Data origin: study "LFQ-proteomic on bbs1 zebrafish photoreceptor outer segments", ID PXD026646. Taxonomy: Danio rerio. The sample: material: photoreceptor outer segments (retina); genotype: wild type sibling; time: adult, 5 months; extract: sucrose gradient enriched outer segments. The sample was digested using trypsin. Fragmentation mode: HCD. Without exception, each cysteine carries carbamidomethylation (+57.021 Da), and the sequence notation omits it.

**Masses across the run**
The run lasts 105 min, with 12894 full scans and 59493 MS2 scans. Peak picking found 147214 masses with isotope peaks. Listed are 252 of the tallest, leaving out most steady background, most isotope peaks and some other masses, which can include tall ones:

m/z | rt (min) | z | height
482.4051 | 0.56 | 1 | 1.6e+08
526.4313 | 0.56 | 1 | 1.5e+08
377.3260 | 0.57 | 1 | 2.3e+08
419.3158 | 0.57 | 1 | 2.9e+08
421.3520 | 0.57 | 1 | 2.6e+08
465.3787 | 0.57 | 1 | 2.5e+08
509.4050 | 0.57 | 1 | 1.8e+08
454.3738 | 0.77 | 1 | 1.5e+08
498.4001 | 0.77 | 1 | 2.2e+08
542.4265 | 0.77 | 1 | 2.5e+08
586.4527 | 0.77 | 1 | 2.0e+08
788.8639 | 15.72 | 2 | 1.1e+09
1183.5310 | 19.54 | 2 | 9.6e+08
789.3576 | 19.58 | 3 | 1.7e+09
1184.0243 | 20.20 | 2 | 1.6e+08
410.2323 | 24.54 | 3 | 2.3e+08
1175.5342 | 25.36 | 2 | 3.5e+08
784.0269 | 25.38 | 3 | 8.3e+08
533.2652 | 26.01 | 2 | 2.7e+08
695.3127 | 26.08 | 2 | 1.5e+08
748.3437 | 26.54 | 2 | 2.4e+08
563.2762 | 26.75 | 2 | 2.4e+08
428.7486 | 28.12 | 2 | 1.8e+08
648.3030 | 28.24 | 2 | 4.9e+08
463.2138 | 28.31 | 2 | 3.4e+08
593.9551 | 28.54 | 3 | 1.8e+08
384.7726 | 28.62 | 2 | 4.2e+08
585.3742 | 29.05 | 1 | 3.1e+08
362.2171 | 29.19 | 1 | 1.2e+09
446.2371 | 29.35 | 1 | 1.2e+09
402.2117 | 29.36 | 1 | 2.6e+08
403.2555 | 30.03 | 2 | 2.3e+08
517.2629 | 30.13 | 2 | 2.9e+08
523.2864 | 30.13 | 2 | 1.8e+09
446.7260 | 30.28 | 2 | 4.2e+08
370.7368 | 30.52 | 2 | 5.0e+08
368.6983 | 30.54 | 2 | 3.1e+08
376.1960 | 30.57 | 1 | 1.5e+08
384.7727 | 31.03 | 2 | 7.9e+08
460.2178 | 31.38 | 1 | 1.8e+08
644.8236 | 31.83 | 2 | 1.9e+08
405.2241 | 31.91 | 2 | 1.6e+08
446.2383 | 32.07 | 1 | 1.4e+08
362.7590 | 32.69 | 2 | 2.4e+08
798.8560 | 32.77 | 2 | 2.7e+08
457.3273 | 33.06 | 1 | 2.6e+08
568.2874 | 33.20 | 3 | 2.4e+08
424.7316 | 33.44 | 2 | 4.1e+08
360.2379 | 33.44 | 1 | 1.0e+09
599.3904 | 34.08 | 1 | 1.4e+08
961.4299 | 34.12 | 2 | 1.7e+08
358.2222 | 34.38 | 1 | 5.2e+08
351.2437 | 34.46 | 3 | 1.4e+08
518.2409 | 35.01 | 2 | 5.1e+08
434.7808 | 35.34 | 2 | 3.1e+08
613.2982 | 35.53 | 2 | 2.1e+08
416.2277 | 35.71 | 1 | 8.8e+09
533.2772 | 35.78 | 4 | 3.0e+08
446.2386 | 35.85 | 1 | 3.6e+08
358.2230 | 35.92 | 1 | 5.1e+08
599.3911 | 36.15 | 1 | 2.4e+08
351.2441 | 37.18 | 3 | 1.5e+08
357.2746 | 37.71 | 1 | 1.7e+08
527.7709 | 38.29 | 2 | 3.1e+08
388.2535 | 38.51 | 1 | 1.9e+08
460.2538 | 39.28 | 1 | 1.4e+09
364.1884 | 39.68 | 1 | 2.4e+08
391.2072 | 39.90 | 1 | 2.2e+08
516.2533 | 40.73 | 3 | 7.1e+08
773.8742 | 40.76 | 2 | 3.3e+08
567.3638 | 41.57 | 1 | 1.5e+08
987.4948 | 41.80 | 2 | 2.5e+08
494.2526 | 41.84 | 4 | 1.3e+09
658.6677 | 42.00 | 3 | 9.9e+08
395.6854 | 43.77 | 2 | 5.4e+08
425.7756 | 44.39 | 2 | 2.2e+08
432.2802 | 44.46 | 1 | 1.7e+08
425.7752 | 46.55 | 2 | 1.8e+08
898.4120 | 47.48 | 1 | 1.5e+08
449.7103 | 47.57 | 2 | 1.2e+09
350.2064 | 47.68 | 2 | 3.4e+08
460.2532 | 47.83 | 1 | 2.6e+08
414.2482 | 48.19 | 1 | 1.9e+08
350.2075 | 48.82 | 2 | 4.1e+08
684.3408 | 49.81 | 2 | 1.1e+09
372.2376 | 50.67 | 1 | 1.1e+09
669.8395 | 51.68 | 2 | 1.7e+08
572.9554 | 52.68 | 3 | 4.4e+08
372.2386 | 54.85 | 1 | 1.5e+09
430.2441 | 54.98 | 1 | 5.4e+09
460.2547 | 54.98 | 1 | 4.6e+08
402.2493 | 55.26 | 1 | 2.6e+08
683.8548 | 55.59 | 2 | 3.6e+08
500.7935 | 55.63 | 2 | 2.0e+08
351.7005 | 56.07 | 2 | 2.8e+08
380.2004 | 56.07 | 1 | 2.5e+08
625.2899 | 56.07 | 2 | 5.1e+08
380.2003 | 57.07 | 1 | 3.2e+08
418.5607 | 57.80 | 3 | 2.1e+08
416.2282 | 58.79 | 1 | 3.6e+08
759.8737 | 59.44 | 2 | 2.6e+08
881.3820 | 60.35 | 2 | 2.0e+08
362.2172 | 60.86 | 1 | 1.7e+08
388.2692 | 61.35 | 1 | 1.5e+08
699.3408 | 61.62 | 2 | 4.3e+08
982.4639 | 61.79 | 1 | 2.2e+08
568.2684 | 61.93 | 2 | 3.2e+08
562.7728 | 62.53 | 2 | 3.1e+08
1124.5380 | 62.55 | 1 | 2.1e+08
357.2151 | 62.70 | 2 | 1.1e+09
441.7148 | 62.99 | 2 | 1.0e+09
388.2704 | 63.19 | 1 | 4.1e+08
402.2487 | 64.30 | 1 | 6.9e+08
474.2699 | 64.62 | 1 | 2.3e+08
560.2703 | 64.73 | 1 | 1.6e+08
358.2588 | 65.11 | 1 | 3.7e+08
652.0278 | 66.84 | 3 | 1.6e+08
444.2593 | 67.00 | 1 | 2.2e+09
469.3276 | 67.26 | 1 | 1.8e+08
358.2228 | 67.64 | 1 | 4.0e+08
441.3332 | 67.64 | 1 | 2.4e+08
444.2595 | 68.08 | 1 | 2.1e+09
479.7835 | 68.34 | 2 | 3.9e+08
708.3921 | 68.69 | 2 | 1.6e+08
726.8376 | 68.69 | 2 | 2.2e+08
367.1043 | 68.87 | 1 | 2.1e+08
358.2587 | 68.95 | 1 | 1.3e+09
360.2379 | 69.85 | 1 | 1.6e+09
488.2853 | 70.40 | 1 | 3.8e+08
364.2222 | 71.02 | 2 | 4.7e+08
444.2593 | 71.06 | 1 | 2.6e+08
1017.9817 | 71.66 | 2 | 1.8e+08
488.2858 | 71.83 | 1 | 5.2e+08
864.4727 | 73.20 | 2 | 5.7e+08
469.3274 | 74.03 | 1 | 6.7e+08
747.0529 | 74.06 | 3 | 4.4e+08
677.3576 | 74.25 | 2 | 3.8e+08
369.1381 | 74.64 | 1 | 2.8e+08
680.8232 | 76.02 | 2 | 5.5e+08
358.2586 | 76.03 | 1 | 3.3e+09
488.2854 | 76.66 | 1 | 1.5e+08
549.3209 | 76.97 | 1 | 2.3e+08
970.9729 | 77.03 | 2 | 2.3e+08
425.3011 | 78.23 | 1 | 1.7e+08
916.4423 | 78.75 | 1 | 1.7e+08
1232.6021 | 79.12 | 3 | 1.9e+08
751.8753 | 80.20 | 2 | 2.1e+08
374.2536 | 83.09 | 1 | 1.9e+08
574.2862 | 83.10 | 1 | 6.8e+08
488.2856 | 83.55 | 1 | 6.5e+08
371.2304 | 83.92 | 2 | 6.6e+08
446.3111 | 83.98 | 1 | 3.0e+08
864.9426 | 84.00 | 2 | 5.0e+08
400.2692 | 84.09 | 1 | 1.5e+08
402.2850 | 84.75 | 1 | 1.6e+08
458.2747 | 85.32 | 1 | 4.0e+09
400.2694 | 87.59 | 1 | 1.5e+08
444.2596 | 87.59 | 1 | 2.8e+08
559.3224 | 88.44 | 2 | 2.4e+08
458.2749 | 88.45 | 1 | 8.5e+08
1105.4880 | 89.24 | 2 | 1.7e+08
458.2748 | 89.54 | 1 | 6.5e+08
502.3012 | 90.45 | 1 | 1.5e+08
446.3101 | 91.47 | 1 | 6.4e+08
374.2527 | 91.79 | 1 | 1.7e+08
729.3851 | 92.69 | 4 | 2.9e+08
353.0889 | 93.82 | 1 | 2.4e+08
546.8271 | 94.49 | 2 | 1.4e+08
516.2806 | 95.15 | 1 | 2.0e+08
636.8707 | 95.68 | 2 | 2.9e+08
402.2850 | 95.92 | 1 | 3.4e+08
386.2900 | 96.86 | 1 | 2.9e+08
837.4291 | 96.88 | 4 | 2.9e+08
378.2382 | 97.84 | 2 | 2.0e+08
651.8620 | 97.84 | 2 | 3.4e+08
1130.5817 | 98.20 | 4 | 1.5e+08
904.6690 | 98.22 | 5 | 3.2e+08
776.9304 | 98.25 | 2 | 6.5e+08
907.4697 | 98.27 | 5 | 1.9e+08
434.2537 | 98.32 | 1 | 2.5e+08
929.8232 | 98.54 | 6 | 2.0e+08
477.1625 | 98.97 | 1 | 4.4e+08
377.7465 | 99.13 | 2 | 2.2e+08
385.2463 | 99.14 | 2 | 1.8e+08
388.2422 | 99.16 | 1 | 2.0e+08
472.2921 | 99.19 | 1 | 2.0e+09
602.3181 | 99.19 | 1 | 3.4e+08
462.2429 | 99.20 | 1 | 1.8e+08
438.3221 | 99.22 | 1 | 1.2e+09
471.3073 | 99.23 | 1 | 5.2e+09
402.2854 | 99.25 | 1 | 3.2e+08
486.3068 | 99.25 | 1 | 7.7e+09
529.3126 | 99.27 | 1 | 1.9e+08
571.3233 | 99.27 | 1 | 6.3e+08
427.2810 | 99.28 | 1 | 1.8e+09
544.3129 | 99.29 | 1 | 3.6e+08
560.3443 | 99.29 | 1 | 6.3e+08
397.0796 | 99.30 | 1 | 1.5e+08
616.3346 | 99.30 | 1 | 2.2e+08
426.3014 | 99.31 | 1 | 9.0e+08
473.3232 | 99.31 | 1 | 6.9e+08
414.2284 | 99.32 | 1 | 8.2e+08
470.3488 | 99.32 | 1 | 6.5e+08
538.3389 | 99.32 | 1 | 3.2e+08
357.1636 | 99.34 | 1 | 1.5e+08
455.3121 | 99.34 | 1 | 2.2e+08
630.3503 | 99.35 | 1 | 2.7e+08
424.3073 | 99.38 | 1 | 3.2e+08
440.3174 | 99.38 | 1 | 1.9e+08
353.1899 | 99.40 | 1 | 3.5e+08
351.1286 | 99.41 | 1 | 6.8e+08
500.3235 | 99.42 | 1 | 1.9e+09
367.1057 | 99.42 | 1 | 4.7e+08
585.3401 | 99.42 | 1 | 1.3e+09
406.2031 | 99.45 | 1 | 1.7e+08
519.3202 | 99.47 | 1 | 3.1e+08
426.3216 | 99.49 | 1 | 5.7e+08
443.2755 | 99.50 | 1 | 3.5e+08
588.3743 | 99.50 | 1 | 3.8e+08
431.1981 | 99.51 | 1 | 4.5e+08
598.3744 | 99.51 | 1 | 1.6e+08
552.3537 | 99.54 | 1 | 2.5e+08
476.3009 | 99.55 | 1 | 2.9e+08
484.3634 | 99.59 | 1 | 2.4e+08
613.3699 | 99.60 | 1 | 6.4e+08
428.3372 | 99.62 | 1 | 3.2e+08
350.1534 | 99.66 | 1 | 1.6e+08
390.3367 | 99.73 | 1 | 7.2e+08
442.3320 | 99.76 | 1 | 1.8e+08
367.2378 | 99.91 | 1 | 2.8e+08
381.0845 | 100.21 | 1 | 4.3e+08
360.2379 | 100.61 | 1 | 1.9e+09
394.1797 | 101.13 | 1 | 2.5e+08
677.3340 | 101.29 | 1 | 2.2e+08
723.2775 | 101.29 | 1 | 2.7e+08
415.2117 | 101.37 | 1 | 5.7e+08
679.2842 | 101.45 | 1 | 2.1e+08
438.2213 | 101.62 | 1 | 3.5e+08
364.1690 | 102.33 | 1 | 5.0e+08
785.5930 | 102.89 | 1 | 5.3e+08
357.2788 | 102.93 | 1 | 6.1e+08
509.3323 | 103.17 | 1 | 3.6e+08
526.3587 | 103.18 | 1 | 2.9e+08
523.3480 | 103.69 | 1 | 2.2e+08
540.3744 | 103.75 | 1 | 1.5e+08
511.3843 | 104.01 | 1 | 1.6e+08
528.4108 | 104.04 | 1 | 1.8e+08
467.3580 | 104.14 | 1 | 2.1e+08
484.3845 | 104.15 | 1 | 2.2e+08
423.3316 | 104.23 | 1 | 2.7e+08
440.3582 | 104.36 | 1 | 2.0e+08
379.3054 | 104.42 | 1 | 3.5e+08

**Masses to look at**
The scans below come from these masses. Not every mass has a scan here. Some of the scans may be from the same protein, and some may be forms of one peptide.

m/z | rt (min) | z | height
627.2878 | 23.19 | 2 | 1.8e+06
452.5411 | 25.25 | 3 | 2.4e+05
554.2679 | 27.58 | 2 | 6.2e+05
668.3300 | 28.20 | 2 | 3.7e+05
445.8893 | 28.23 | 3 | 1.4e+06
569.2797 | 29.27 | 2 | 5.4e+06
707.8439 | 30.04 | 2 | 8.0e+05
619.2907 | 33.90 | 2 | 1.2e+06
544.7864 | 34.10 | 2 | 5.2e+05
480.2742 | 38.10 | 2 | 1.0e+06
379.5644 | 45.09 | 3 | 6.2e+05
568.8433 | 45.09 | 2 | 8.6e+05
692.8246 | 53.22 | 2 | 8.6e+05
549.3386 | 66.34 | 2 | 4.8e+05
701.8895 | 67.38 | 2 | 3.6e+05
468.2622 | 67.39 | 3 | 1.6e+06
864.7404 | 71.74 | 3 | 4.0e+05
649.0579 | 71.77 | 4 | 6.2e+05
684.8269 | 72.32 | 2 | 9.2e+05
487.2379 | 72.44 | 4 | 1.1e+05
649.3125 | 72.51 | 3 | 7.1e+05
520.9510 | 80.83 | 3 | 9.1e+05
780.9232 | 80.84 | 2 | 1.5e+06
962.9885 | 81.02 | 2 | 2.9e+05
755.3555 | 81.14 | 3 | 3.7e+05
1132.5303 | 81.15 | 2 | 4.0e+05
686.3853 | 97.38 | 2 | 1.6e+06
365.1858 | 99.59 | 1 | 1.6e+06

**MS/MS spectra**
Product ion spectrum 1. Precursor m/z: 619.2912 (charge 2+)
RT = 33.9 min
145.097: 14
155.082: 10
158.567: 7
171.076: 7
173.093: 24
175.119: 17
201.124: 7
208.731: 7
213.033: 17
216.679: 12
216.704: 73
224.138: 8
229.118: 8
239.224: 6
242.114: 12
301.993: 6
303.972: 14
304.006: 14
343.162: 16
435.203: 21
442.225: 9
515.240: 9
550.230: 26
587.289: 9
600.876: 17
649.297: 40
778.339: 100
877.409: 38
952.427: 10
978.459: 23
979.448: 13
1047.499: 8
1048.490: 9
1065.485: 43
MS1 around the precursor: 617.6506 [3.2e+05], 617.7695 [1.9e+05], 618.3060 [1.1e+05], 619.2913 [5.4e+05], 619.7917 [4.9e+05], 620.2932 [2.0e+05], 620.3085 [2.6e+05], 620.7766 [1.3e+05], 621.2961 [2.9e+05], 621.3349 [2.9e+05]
Ion assignments:
mz,ion
145.097,a2
155.082,b2-H2O
173.093,b2
175.119,y1
201.124,internal TV
229.118,internal VE
242.114,b3-H2O
343.162,b4-H2O
435.203,y3
442.225,b5-H2O
550.230,y4
649.297,y5
778.339,y6
877.409,y7
978.459,y8
1065.485,y9
Sequence: ATSTVEVDMER 0.99

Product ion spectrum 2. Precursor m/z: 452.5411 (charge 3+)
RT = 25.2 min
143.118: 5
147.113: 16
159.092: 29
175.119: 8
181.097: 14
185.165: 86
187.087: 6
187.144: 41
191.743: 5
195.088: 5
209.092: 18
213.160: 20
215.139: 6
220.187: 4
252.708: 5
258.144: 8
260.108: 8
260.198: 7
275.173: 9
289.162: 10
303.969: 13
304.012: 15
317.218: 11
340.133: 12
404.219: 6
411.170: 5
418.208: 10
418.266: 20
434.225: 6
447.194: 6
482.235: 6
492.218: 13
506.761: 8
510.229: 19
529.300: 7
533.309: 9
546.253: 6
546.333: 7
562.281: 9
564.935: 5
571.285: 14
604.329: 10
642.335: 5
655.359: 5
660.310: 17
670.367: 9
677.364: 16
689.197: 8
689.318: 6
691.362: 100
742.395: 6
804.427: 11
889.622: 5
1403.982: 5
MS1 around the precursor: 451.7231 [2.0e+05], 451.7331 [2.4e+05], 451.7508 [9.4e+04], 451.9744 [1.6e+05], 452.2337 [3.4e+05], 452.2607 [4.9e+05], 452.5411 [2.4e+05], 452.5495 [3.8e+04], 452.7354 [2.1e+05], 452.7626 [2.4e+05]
Ion assignments:
mz,ion
159.092,imm. W
175.119,y1
195.088,b2
289.162,y2
411.170,b4
418.208,y3
482.235,a5
492.218,b5-H2O
510.229,b5
546.253,y4
660.310,y5
Sequence: HGESVWNQENR 0.99

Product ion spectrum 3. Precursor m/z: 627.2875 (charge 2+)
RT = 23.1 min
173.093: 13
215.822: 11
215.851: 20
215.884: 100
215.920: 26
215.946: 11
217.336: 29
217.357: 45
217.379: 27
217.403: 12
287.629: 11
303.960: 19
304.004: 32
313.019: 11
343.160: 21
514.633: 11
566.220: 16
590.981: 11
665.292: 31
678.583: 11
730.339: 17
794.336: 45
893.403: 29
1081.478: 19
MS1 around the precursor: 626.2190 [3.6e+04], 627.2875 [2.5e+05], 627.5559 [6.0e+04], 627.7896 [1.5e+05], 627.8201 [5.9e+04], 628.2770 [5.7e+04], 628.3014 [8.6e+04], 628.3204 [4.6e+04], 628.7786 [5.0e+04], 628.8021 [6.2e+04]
Relative to scan 1, the neutral mass is about 15.99 Da heavier. Shared peaks include scan 1's b2. Moved by the same mass: scan 1's y4 to 566.220, y5 to 665.292, y6 to 794.336, y7 to 893.403, y9 to 1081.478.
Ion assignments:
mz,ion
173.093,b2
343.160,b4-H2O
566.220,y4
665.292,y5
730.339,y6-CH4SO
794.336,y6
893.403,y7
1081.478,y9
Sequence: ATSTVEVDM(+15.99)ER 0.99

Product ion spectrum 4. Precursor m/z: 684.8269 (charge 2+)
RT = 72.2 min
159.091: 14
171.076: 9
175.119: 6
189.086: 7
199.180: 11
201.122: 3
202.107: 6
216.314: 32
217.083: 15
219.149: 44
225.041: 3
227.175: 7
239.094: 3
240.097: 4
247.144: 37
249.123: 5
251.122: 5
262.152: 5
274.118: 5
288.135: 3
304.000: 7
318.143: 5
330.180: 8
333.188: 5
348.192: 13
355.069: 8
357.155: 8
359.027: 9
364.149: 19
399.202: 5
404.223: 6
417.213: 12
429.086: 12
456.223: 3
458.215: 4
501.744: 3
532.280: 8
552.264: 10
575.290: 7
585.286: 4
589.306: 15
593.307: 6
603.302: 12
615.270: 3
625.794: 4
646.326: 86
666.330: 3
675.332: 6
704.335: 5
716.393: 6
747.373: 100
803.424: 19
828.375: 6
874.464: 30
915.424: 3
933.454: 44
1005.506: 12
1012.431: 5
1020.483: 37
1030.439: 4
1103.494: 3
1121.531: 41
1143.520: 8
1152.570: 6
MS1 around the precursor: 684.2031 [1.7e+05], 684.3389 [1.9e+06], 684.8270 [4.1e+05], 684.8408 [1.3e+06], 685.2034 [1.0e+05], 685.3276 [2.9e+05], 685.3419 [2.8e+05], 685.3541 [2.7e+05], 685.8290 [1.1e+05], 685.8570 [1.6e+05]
Ion assignments:
mz,ion
189.086,a2
217.083,b2
364.149,b3
603.302,y5
625.794,y11-NH3++
716.393,y6
803.424,y7
874.464,y8
1005.506,y9
1152.570,y10
Sequence: TDFMASLNNDIK 0.99

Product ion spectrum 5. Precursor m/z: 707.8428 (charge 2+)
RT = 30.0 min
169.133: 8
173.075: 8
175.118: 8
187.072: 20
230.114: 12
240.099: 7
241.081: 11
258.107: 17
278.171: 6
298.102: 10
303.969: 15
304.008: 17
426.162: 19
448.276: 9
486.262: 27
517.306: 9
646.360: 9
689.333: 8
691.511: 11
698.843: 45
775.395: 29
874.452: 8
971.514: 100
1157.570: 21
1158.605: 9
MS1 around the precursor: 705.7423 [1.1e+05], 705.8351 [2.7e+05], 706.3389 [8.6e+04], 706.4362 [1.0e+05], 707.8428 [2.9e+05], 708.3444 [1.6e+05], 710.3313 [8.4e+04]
Ion assignments:
mz,ion
175.118,y1
187.072,internal EG
230.114,a2
240.099,b2-H2O
241.081,b2-NH3
258.107,b2
298.102,b3-NH3
426.162,b4-H2O
486.262,y9++
517.306,y5
646.360,y6
698.843,prec-H2O++
775.395,y7
874.452,y8
971.514,y9
1157.570,y11
Sequence: QEGEPVEETAVAR 0.99

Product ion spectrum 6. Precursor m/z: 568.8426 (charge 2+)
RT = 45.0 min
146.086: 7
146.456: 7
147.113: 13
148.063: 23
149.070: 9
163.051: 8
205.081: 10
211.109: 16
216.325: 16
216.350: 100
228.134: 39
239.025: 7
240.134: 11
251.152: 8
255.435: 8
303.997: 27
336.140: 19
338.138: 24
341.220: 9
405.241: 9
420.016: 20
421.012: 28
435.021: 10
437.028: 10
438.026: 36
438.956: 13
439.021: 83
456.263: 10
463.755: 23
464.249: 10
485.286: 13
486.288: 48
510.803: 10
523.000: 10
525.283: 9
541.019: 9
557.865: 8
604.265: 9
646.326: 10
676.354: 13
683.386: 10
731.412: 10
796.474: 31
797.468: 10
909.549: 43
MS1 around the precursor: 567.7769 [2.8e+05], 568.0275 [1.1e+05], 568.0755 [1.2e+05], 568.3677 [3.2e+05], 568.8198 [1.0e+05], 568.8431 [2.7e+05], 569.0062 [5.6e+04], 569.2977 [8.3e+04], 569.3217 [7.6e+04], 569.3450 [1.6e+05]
Ion assignments:
mz,ion
147.113,y1
211.109,b2-NH3
228.134,b2
341.220,b3
456.263,y4
510.803,y9-NH3++
683.386,y6
796.474,y7
909.549,y8
Sequence: VQILNIHTAK 0.99

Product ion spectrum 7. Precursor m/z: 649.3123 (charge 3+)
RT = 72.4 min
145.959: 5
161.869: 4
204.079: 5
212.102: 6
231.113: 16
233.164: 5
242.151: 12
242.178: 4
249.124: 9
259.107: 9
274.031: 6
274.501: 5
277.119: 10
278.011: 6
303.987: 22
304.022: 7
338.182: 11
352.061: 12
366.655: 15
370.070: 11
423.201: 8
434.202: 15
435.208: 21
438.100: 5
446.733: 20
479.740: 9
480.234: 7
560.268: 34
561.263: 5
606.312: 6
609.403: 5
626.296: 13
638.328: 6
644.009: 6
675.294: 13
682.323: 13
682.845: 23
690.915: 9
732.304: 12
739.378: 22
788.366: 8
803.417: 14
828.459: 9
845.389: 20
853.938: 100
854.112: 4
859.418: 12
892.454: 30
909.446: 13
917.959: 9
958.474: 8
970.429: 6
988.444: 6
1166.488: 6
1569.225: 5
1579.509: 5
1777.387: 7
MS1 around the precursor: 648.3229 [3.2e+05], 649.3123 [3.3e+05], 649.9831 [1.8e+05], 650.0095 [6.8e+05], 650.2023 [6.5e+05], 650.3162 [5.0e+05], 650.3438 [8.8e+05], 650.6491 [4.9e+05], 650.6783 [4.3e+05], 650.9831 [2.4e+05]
Ion assignments:
mz,ion
366.655,b6++
423.201,b7++
479.740,b8++
560.268,y5
675.294,y6
732.304,b6
788.366,y7
845.389,b7
859.418,y8
958.474,b8
970.429,y9-H2O
988.444,y9
Sequence: HHNEVDLLEAIDPNDSK 0.90

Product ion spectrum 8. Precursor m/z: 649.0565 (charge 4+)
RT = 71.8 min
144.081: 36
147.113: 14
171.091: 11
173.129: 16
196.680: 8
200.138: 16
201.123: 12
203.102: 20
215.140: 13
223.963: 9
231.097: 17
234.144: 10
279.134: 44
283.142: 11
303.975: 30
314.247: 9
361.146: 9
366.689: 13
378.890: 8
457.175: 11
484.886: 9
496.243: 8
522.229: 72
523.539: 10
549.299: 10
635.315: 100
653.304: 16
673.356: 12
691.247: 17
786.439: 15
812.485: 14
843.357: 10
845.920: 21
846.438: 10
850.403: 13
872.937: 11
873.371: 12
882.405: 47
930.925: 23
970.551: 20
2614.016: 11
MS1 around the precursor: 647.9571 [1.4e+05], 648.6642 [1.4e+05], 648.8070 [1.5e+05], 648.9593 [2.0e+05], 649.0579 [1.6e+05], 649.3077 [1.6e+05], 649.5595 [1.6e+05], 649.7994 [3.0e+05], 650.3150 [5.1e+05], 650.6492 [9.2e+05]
Ion assignments:
mz,ion
147.113,y1
201.123,y4-NH3++
234.144,y2
366.689,b6++
457.175,internal PPM(+15.99)D
522.229,b4
635.315,b5
653.304,y17+++
873.371,b15-H2O++
930.925,y16++
Sequence: RSYDIPPPPM(+15.99)DPEHDFYTAISK selected as M+1 0.90

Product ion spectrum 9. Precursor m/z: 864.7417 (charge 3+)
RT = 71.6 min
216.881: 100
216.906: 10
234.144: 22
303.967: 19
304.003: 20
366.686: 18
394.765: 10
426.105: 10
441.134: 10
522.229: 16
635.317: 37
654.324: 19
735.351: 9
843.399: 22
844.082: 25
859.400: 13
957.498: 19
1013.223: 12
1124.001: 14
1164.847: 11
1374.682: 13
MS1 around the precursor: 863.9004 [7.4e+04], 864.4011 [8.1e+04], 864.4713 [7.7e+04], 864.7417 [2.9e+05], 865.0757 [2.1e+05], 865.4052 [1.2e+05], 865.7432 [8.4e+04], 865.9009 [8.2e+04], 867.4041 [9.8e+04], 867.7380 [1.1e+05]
Ion assignments:
mz,ion
234.144,y2
366.686,b6++
522.229,b4
635.317,b5
Sequence: RSYDIPPPPM(+15.99)DPEHDFYTAISK 0.60

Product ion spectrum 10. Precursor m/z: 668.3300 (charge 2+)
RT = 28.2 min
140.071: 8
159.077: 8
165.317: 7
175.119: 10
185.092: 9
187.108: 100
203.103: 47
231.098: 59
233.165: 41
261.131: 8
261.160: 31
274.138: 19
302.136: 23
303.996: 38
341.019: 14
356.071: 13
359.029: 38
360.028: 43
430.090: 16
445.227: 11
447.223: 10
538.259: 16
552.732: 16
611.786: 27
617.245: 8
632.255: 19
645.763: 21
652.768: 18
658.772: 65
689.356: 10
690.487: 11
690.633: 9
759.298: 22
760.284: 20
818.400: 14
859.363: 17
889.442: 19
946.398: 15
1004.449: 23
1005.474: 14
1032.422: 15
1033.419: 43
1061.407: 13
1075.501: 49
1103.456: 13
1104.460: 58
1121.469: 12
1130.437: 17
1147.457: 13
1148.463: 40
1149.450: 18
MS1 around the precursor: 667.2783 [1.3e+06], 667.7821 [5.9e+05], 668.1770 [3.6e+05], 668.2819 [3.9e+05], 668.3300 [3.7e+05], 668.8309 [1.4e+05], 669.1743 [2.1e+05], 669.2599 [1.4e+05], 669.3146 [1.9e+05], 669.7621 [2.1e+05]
Ion assignments:
mz,ion
175.119,y1
233.165,a2
261.160,b2
445.227,y7++
447.223,b4
538.259,y9++
611.786,y10++
689.356,y5
818.400,y6
889.442,y7
1075.501,y9
Sequence: LFADAEEEQKR 0.99

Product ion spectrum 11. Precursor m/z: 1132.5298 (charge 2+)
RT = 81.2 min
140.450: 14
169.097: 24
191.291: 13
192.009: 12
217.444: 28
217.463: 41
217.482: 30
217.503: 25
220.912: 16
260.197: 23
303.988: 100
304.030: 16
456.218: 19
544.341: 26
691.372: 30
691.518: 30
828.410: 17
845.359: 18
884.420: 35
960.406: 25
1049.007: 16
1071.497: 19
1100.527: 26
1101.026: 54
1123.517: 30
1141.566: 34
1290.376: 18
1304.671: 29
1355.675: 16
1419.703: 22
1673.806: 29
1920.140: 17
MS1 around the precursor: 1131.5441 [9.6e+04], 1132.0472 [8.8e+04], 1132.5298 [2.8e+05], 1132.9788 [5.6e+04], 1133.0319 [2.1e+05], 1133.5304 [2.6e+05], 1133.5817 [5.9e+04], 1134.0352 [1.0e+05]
Ion assignments:
mz,ion
169.097,b2
260.197,y2
456.218,b5-H2O
544.341,y5
691.372,y6
960.406,b9
1100.527,prec-CH4SO++
1101.026,prec-CH4SO++ isotope
1123.517,prec-H2O++
1304.671,y11
1419.703,y12
Sequence: PAFGTNQEDYSSYIM(+15.99)NGIIK 0.90

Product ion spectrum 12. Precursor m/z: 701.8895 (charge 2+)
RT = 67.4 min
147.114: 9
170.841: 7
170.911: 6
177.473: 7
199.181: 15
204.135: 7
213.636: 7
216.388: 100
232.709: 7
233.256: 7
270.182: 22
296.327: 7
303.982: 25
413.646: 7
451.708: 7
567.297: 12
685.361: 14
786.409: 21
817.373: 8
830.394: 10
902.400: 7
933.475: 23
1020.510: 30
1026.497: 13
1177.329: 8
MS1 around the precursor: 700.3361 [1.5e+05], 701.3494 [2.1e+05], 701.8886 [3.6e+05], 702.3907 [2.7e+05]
Ion assignments:
mz,ion
147.114,y1
204.135,y2
270.182,b3
567.297,y11++
685.361,y7
786.409,y8
933.475,y9
1020.510,y10
Sequence: VGLLSFTGSTHVGK 0.99

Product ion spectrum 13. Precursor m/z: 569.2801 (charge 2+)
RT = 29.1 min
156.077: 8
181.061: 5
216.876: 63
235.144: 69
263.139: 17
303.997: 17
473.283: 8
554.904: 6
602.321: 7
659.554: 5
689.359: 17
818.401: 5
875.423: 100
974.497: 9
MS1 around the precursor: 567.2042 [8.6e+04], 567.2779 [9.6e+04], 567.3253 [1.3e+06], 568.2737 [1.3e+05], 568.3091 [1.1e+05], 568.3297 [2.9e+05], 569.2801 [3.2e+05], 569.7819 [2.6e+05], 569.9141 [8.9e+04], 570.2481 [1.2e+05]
Ion assignments:
mz,ion
235.144,a2
263.139,b2
473.283,y4
602.321,y5
689.359,y6
818.401,y7
875.423,y8
974.497,y9
Sequence: YVGESEANIR 0.99

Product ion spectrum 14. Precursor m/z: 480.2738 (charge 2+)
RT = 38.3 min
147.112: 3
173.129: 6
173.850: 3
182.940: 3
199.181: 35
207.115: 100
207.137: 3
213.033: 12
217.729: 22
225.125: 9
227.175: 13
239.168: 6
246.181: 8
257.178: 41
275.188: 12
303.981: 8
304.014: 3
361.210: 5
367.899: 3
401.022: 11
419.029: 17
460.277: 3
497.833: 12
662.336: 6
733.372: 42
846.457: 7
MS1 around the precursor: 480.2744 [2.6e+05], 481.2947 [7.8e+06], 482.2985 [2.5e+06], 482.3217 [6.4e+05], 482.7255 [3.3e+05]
Ion assignments:
mz,ion
147.112,y1
199.181,a2
227.175,b2
246.181,y2
361.210,y3
460.277,y4
662.336,y6
733.372,y7
846.457,y8
Sequence: LLASDVDVK 0.99

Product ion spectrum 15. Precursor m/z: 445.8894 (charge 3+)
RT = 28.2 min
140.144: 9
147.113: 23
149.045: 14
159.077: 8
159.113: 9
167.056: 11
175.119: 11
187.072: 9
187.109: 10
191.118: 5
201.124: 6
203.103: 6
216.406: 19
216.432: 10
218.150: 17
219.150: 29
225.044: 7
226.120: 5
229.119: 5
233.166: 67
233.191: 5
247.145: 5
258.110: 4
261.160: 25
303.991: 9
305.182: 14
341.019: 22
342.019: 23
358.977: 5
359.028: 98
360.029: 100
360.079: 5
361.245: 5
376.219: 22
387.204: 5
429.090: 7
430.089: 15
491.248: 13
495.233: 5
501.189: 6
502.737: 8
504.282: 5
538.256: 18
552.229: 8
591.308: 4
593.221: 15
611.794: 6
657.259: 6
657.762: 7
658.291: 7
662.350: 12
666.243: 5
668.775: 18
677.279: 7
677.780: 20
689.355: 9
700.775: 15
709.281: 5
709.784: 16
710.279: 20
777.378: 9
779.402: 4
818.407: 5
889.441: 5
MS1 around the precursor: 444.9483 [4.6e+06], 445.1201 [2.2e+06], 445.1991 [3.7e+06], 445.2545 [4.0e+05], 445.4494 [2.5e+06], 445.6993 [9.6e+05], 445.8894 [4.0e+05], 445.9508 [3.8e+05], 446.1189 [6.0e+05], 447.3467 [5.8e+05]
The same neutral mass as scan 10, in a different charge state and at about the same time. Recurring here: that scan's b2, y1, y5, y6, y7, y9++ and y10++.
Ion assignments:
mz,ion
175.119,y1
233.166,a2
261.160,b2
502.737,y8++
538.256,y9++
611.794,y10++
689.355,y5
818.407,y6
889.441,y7
Sequence: LFADAEEEQKR 0.99

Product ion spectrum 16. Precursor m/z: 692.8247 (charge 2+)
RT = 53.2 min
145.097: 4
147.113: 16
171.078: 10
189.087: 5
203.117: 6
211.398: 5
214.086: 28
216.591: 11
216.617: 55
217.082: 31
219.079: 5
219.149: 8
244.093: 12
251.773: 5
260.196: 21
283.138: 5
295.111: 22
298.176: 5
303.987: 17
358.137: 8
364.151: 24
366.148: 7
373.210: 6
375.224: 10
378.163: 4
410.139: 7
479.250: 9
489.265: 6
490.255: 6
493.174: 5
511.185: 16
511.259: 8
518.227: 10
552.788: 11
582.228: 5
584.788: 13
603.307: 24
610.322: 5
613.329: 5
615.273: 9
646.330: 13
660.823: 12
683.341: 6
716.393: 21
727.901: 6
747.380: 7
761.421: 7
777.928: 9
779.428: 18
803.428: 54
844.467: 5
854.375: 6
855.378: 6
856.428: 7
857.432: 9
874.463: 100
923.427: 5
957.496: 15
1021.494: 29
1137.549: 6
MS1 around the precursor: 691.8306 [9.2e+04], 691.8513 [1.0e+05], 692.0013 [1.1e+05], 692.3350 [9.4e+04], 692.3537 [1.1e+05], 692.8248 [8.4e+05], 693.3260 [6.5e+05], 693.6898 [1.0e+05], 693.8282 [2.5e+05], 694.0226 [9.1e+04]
Relative to scan 4, this peptide measures about 16.00 Da heavier. Recurring here: that scan's b2, b3, y5, y6, y7 and y8. Shifted by that mass: scan 4's y9 to 1021.494.
Ion assignments:
mz,ion
147.113,y1
189.087,a2
217.082,b2
219.079,internal M(+15.99)A
260.196,y2
295.111,internal FM(+15.99)
364.151,b3
366.148,internal FM(+15.99)A
375.224,y3
410.139,internal DFM(+15.99)
489.265,y4
493.174,b4-H2O
511.185,b4
511.259,y9++
518.227,b5-CH4SO
552.788,y10-CH4SO++
582.228,b5
584.788,y10++
603.307,y5
660.823,prec-CH4SO++
716.393,y6
803.428,y7
857.432,y8-NH3
874.463,y8
957.496,y9-CH4SO
1021.494,y9
Sequence: TDFM(+15.99)ASLNNDIK 0.99

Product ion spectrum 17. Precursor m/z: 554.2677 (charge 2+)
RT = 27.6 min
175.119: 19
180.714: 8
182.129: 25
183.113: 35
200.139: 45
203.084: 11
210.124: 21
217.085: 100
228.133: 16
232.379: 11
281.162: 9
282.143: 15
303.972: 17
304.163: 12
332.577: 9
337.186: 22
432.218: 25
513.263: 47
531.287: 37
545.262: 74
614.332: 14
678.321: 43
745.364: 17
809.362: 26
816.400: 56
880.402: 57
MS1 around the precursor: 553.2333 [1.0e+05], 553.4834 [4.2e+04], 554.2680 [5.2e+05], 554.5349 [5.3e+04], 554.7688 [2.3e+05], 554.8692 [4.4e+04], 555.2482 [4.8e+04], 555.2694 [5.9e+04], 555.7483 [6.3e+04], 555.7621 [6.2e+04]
Ion assignments:
mz,ion
175.119,y1
200.139,a2
203.084,internal AM
210.124,b2-H2O
228.133,b2
281.162,b3-H2O
282.143,b3-NH3
304.163,y2
432.218,y3
531.287,y4
545.262,prec-H2O++
678.321,y5
745.364,y6-CH4SO
809.362,y6
816.400,y7-CH4SO
880.402,y7
Sequence: QVAMM(+15.99)VQER 0.99

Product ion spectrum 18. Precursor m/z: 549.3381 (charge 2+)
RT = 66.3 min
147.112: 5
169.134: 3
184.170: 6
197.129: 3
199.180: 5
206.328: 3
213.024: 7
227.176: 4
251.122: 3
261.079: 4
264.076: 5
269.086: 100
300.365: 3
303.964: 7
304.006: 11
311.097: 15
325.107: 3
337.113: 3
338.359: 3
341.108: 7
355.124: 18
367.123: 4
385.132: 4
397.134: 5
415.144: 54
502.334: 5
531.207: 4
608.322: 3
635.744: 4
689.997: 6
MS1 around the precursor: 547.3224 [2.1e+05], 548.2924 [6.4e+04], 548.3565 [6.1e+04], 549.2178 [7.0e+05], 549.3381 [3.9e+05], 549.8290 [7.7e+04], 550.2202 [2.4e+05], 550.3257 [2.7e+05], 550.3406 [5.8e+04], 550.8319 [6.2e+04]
Ion assignments: none made
Sequence: unknown

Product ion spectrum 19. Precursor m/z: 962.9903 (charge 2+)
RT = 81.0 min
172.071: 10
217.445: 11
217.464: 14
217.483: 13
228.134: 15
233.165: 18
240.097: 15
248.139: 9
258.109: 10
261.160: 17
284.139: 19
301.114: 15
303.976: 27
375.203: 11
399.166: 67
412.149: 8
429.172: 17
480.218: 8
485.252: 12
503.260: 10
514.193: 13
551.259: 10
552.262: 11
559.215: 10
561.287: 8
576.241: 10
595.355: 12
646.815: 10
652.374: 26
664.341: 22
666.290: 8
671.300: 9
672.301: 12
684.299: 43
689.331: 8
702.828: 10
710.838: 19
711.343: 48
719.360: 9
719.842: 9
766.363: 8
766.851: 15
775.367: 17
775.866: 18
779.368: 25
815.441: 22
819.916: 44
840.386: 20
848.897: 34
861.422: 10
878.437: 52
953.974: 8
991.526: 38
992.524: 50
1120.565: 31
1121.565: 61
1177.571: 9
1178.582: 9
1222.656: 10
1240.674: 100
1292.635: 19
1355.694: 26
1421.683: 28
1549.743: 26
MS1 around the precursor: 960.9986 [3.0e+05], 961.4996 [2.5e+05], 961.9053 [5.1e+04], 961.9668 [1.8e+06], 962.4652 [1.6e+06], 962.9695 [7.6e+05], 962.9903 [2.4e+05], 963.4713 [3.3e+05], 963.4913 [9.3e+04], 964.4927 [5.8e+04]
Ion assignments:
mz,ion
399.166,internal DPW
514.193,internal DPWD
551.259,b5-H2O
552.262,b5-H2O isotope
595.355,y5
652.374,y6
666.290,b6-H2O
684.299,b6
815.441,y7
819.916,y14++
953.974,prec-NH3++
1222.656,y11-H2O
1240.674,y11
1355.694,y12
Sequence: IGDPWDPNTLYGPLHTK selected as M+1 0.90

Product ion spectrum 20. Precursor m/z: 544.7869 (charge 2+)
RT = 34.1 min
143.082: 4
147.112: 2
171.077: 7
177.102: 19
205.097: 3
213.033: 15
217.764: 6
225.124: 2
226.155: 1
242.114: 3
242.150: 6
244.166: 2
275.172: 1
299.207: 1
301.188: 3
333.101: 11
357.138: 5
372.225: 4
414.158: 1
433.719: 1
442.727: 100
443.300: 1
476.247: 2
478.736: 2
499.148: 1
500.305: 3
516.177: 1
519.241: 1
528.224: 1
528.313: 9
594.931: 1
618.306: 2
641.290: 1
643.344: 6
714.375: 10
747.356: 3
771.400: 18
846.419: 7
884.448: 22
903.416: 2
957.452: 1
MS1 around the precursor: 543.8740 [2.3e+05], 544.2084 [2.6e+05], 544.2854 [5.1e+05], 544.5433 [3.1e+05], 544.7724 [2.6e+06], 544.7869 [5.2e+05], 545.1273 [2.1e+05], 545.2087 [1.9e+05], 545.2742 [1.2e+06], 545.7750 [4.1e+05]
Ion assignments:
mz,ion
147.112,y1
225.124,b2-NH3
242.150,b2
275.172,y3
478.736,y9-H2O++
519.241,y5
618.306,y6
747.356,y7
846.419,y8
884.448,b8
957.452,y9-NH3
Sequence: LQVEVDEAGK selected as M+1 0.99

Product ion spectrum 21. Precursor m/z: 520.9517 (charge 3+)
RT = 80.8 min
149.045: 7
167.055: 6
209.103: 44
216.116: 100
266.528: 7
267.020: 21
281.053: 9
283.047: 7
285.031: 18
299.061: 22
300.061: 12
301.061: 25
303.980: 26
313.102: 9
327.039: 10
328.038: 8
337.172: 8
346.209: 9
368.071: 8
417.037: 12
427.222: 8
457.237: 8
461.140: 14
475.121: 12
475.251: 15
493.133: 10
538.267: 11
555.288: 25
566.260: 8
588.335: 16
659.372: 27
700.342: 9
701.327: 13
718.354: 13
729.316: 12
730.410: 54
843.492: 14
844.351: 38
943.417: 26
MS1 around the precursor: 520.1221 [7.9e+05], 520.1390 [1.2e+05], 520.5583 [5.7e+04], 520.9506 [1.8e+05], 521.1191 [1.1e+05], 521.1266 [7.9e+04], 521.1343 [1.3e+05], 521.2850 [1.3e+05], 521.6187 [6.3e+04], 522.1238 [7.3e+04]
Ion assignments:
mz,ion
346.209,y3
457.237,y4-H2O
475.251,y4
538.267,b5-NH3
555.288,b5
588.335,y5
659.372,y6
700.342,b6-H2O
701.327,b6-NH3
718.354,b6
730.410,y7
843.492,y8
Sequence: QAVQQYLAAIEQAK 0.99

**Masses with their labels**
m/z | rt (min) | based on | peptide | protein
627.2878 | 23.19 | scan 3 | ATSTVEVDM(+15.99)ER | nsfa
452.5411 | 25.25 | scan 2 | HGESVWNQENR | pgam1b
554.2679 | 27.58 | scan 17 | QVAMM(+15.99)VQER | aldh7a1
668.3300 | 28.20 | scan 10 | LFADAEEEQKR | nsfa
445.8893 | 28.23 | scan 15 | LFADAEEEQKR | nsfa
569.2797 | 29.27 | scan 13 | YVGESEANIR | nsfa
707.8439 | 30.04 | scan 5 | QEGEPVEETAVAR | iscub
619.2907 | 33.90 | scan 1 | ATSTVEVDMER | nsfa
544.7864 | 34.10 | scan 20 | LQVEVDEAGK selected as M+1 | iscub
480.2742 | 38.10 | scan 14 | LLASDVDVK | nsfa
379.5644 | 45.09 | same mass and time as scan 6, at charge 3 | VQILNIHTAK | nsfa
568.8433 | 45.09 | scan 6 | VQILNIHTAK | nsfa
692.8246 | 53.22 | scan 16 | TDFM(+15.99)ASLNNDIK | nsfa
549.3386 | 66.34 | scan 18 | unlabelled | -
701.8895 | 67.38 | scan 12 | VGLLSFTGSTHVGK | aldh7a1
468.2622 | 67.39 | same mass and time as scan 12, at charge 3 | VGLLSFTGSTHVGK | aldh7a1
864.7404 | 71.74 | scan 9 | RSYDIPPPPM(+15.99)DPEHDFYTAISK (uncertain) | pgam1b, if the peptide is right
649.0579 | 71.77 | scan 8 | RSYDIPPPPM(+15.99)DPEHDFYTAISK selected as M+1 | pgam1b
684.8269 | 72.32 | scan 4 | TDFMASLNNDIK | nsfa
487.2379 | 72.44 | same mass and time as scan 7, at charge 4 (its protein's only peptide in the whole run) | HHNEVDLLEAIDPNDSK | ptges3a (rests on one peptide)
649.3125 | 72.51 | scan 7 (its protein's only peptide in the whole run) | HHNEVDLLEAIDPNDSK | ptges3a (rests on one peptide)
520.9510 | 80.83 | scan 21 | QAVQQYLAAIEQAK | aldh7a1
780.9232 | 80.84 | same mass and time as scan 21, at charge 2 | QAVQQYLAAIEQAK | aldh7a1
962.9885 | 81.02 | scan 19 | IGDPWDPNTLYGPLHTK selected as M+1 | aldh7a1
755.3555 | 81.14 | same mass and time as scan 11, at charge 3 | PAFGTNQEDYSSYIM(+15.99)NGIIK | nsfa
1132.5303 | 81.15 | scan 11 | PAFGTNQEDYSSYIM(+15.99)NGIIK | nsfa
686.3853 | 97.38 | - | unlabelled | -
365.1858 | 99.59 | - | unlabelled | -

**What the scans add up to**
- Scans 1, 3, 4, 6, 10, 11, 13, 14, 15 and 16: 7 peptides of Vesicle-fusing ATPase (nsfa, A0A8M9PEX3). These scans cover residues 294-303, 305-315, 404-413, 419-427, 459-469 and 478-509 of its 747 residues.
- Scans 2 and 8: 2 peptides of Phosphoglycerate mutase (pgam1b, B8A4H6). These scans cover residues 11-21 and 117-138 of its 254 residues. Scan 9 may belong here too.
- Scans 5 and 20: 2 peptides of Iron-sulfur cluster assembly enzyme b (iscub, F1QM53). These scans cover residues 69-78 and 151-163 of its 164 residues.
- Scans 12, 17, 19 and 21: 4 peptides of Alpha-aminoadipic semialdehyde dehydrogenase isoform X1 (aldh7a1, A0AC58GIV1). These scans cover residues 18-40 and 110-140 of its 290 residues.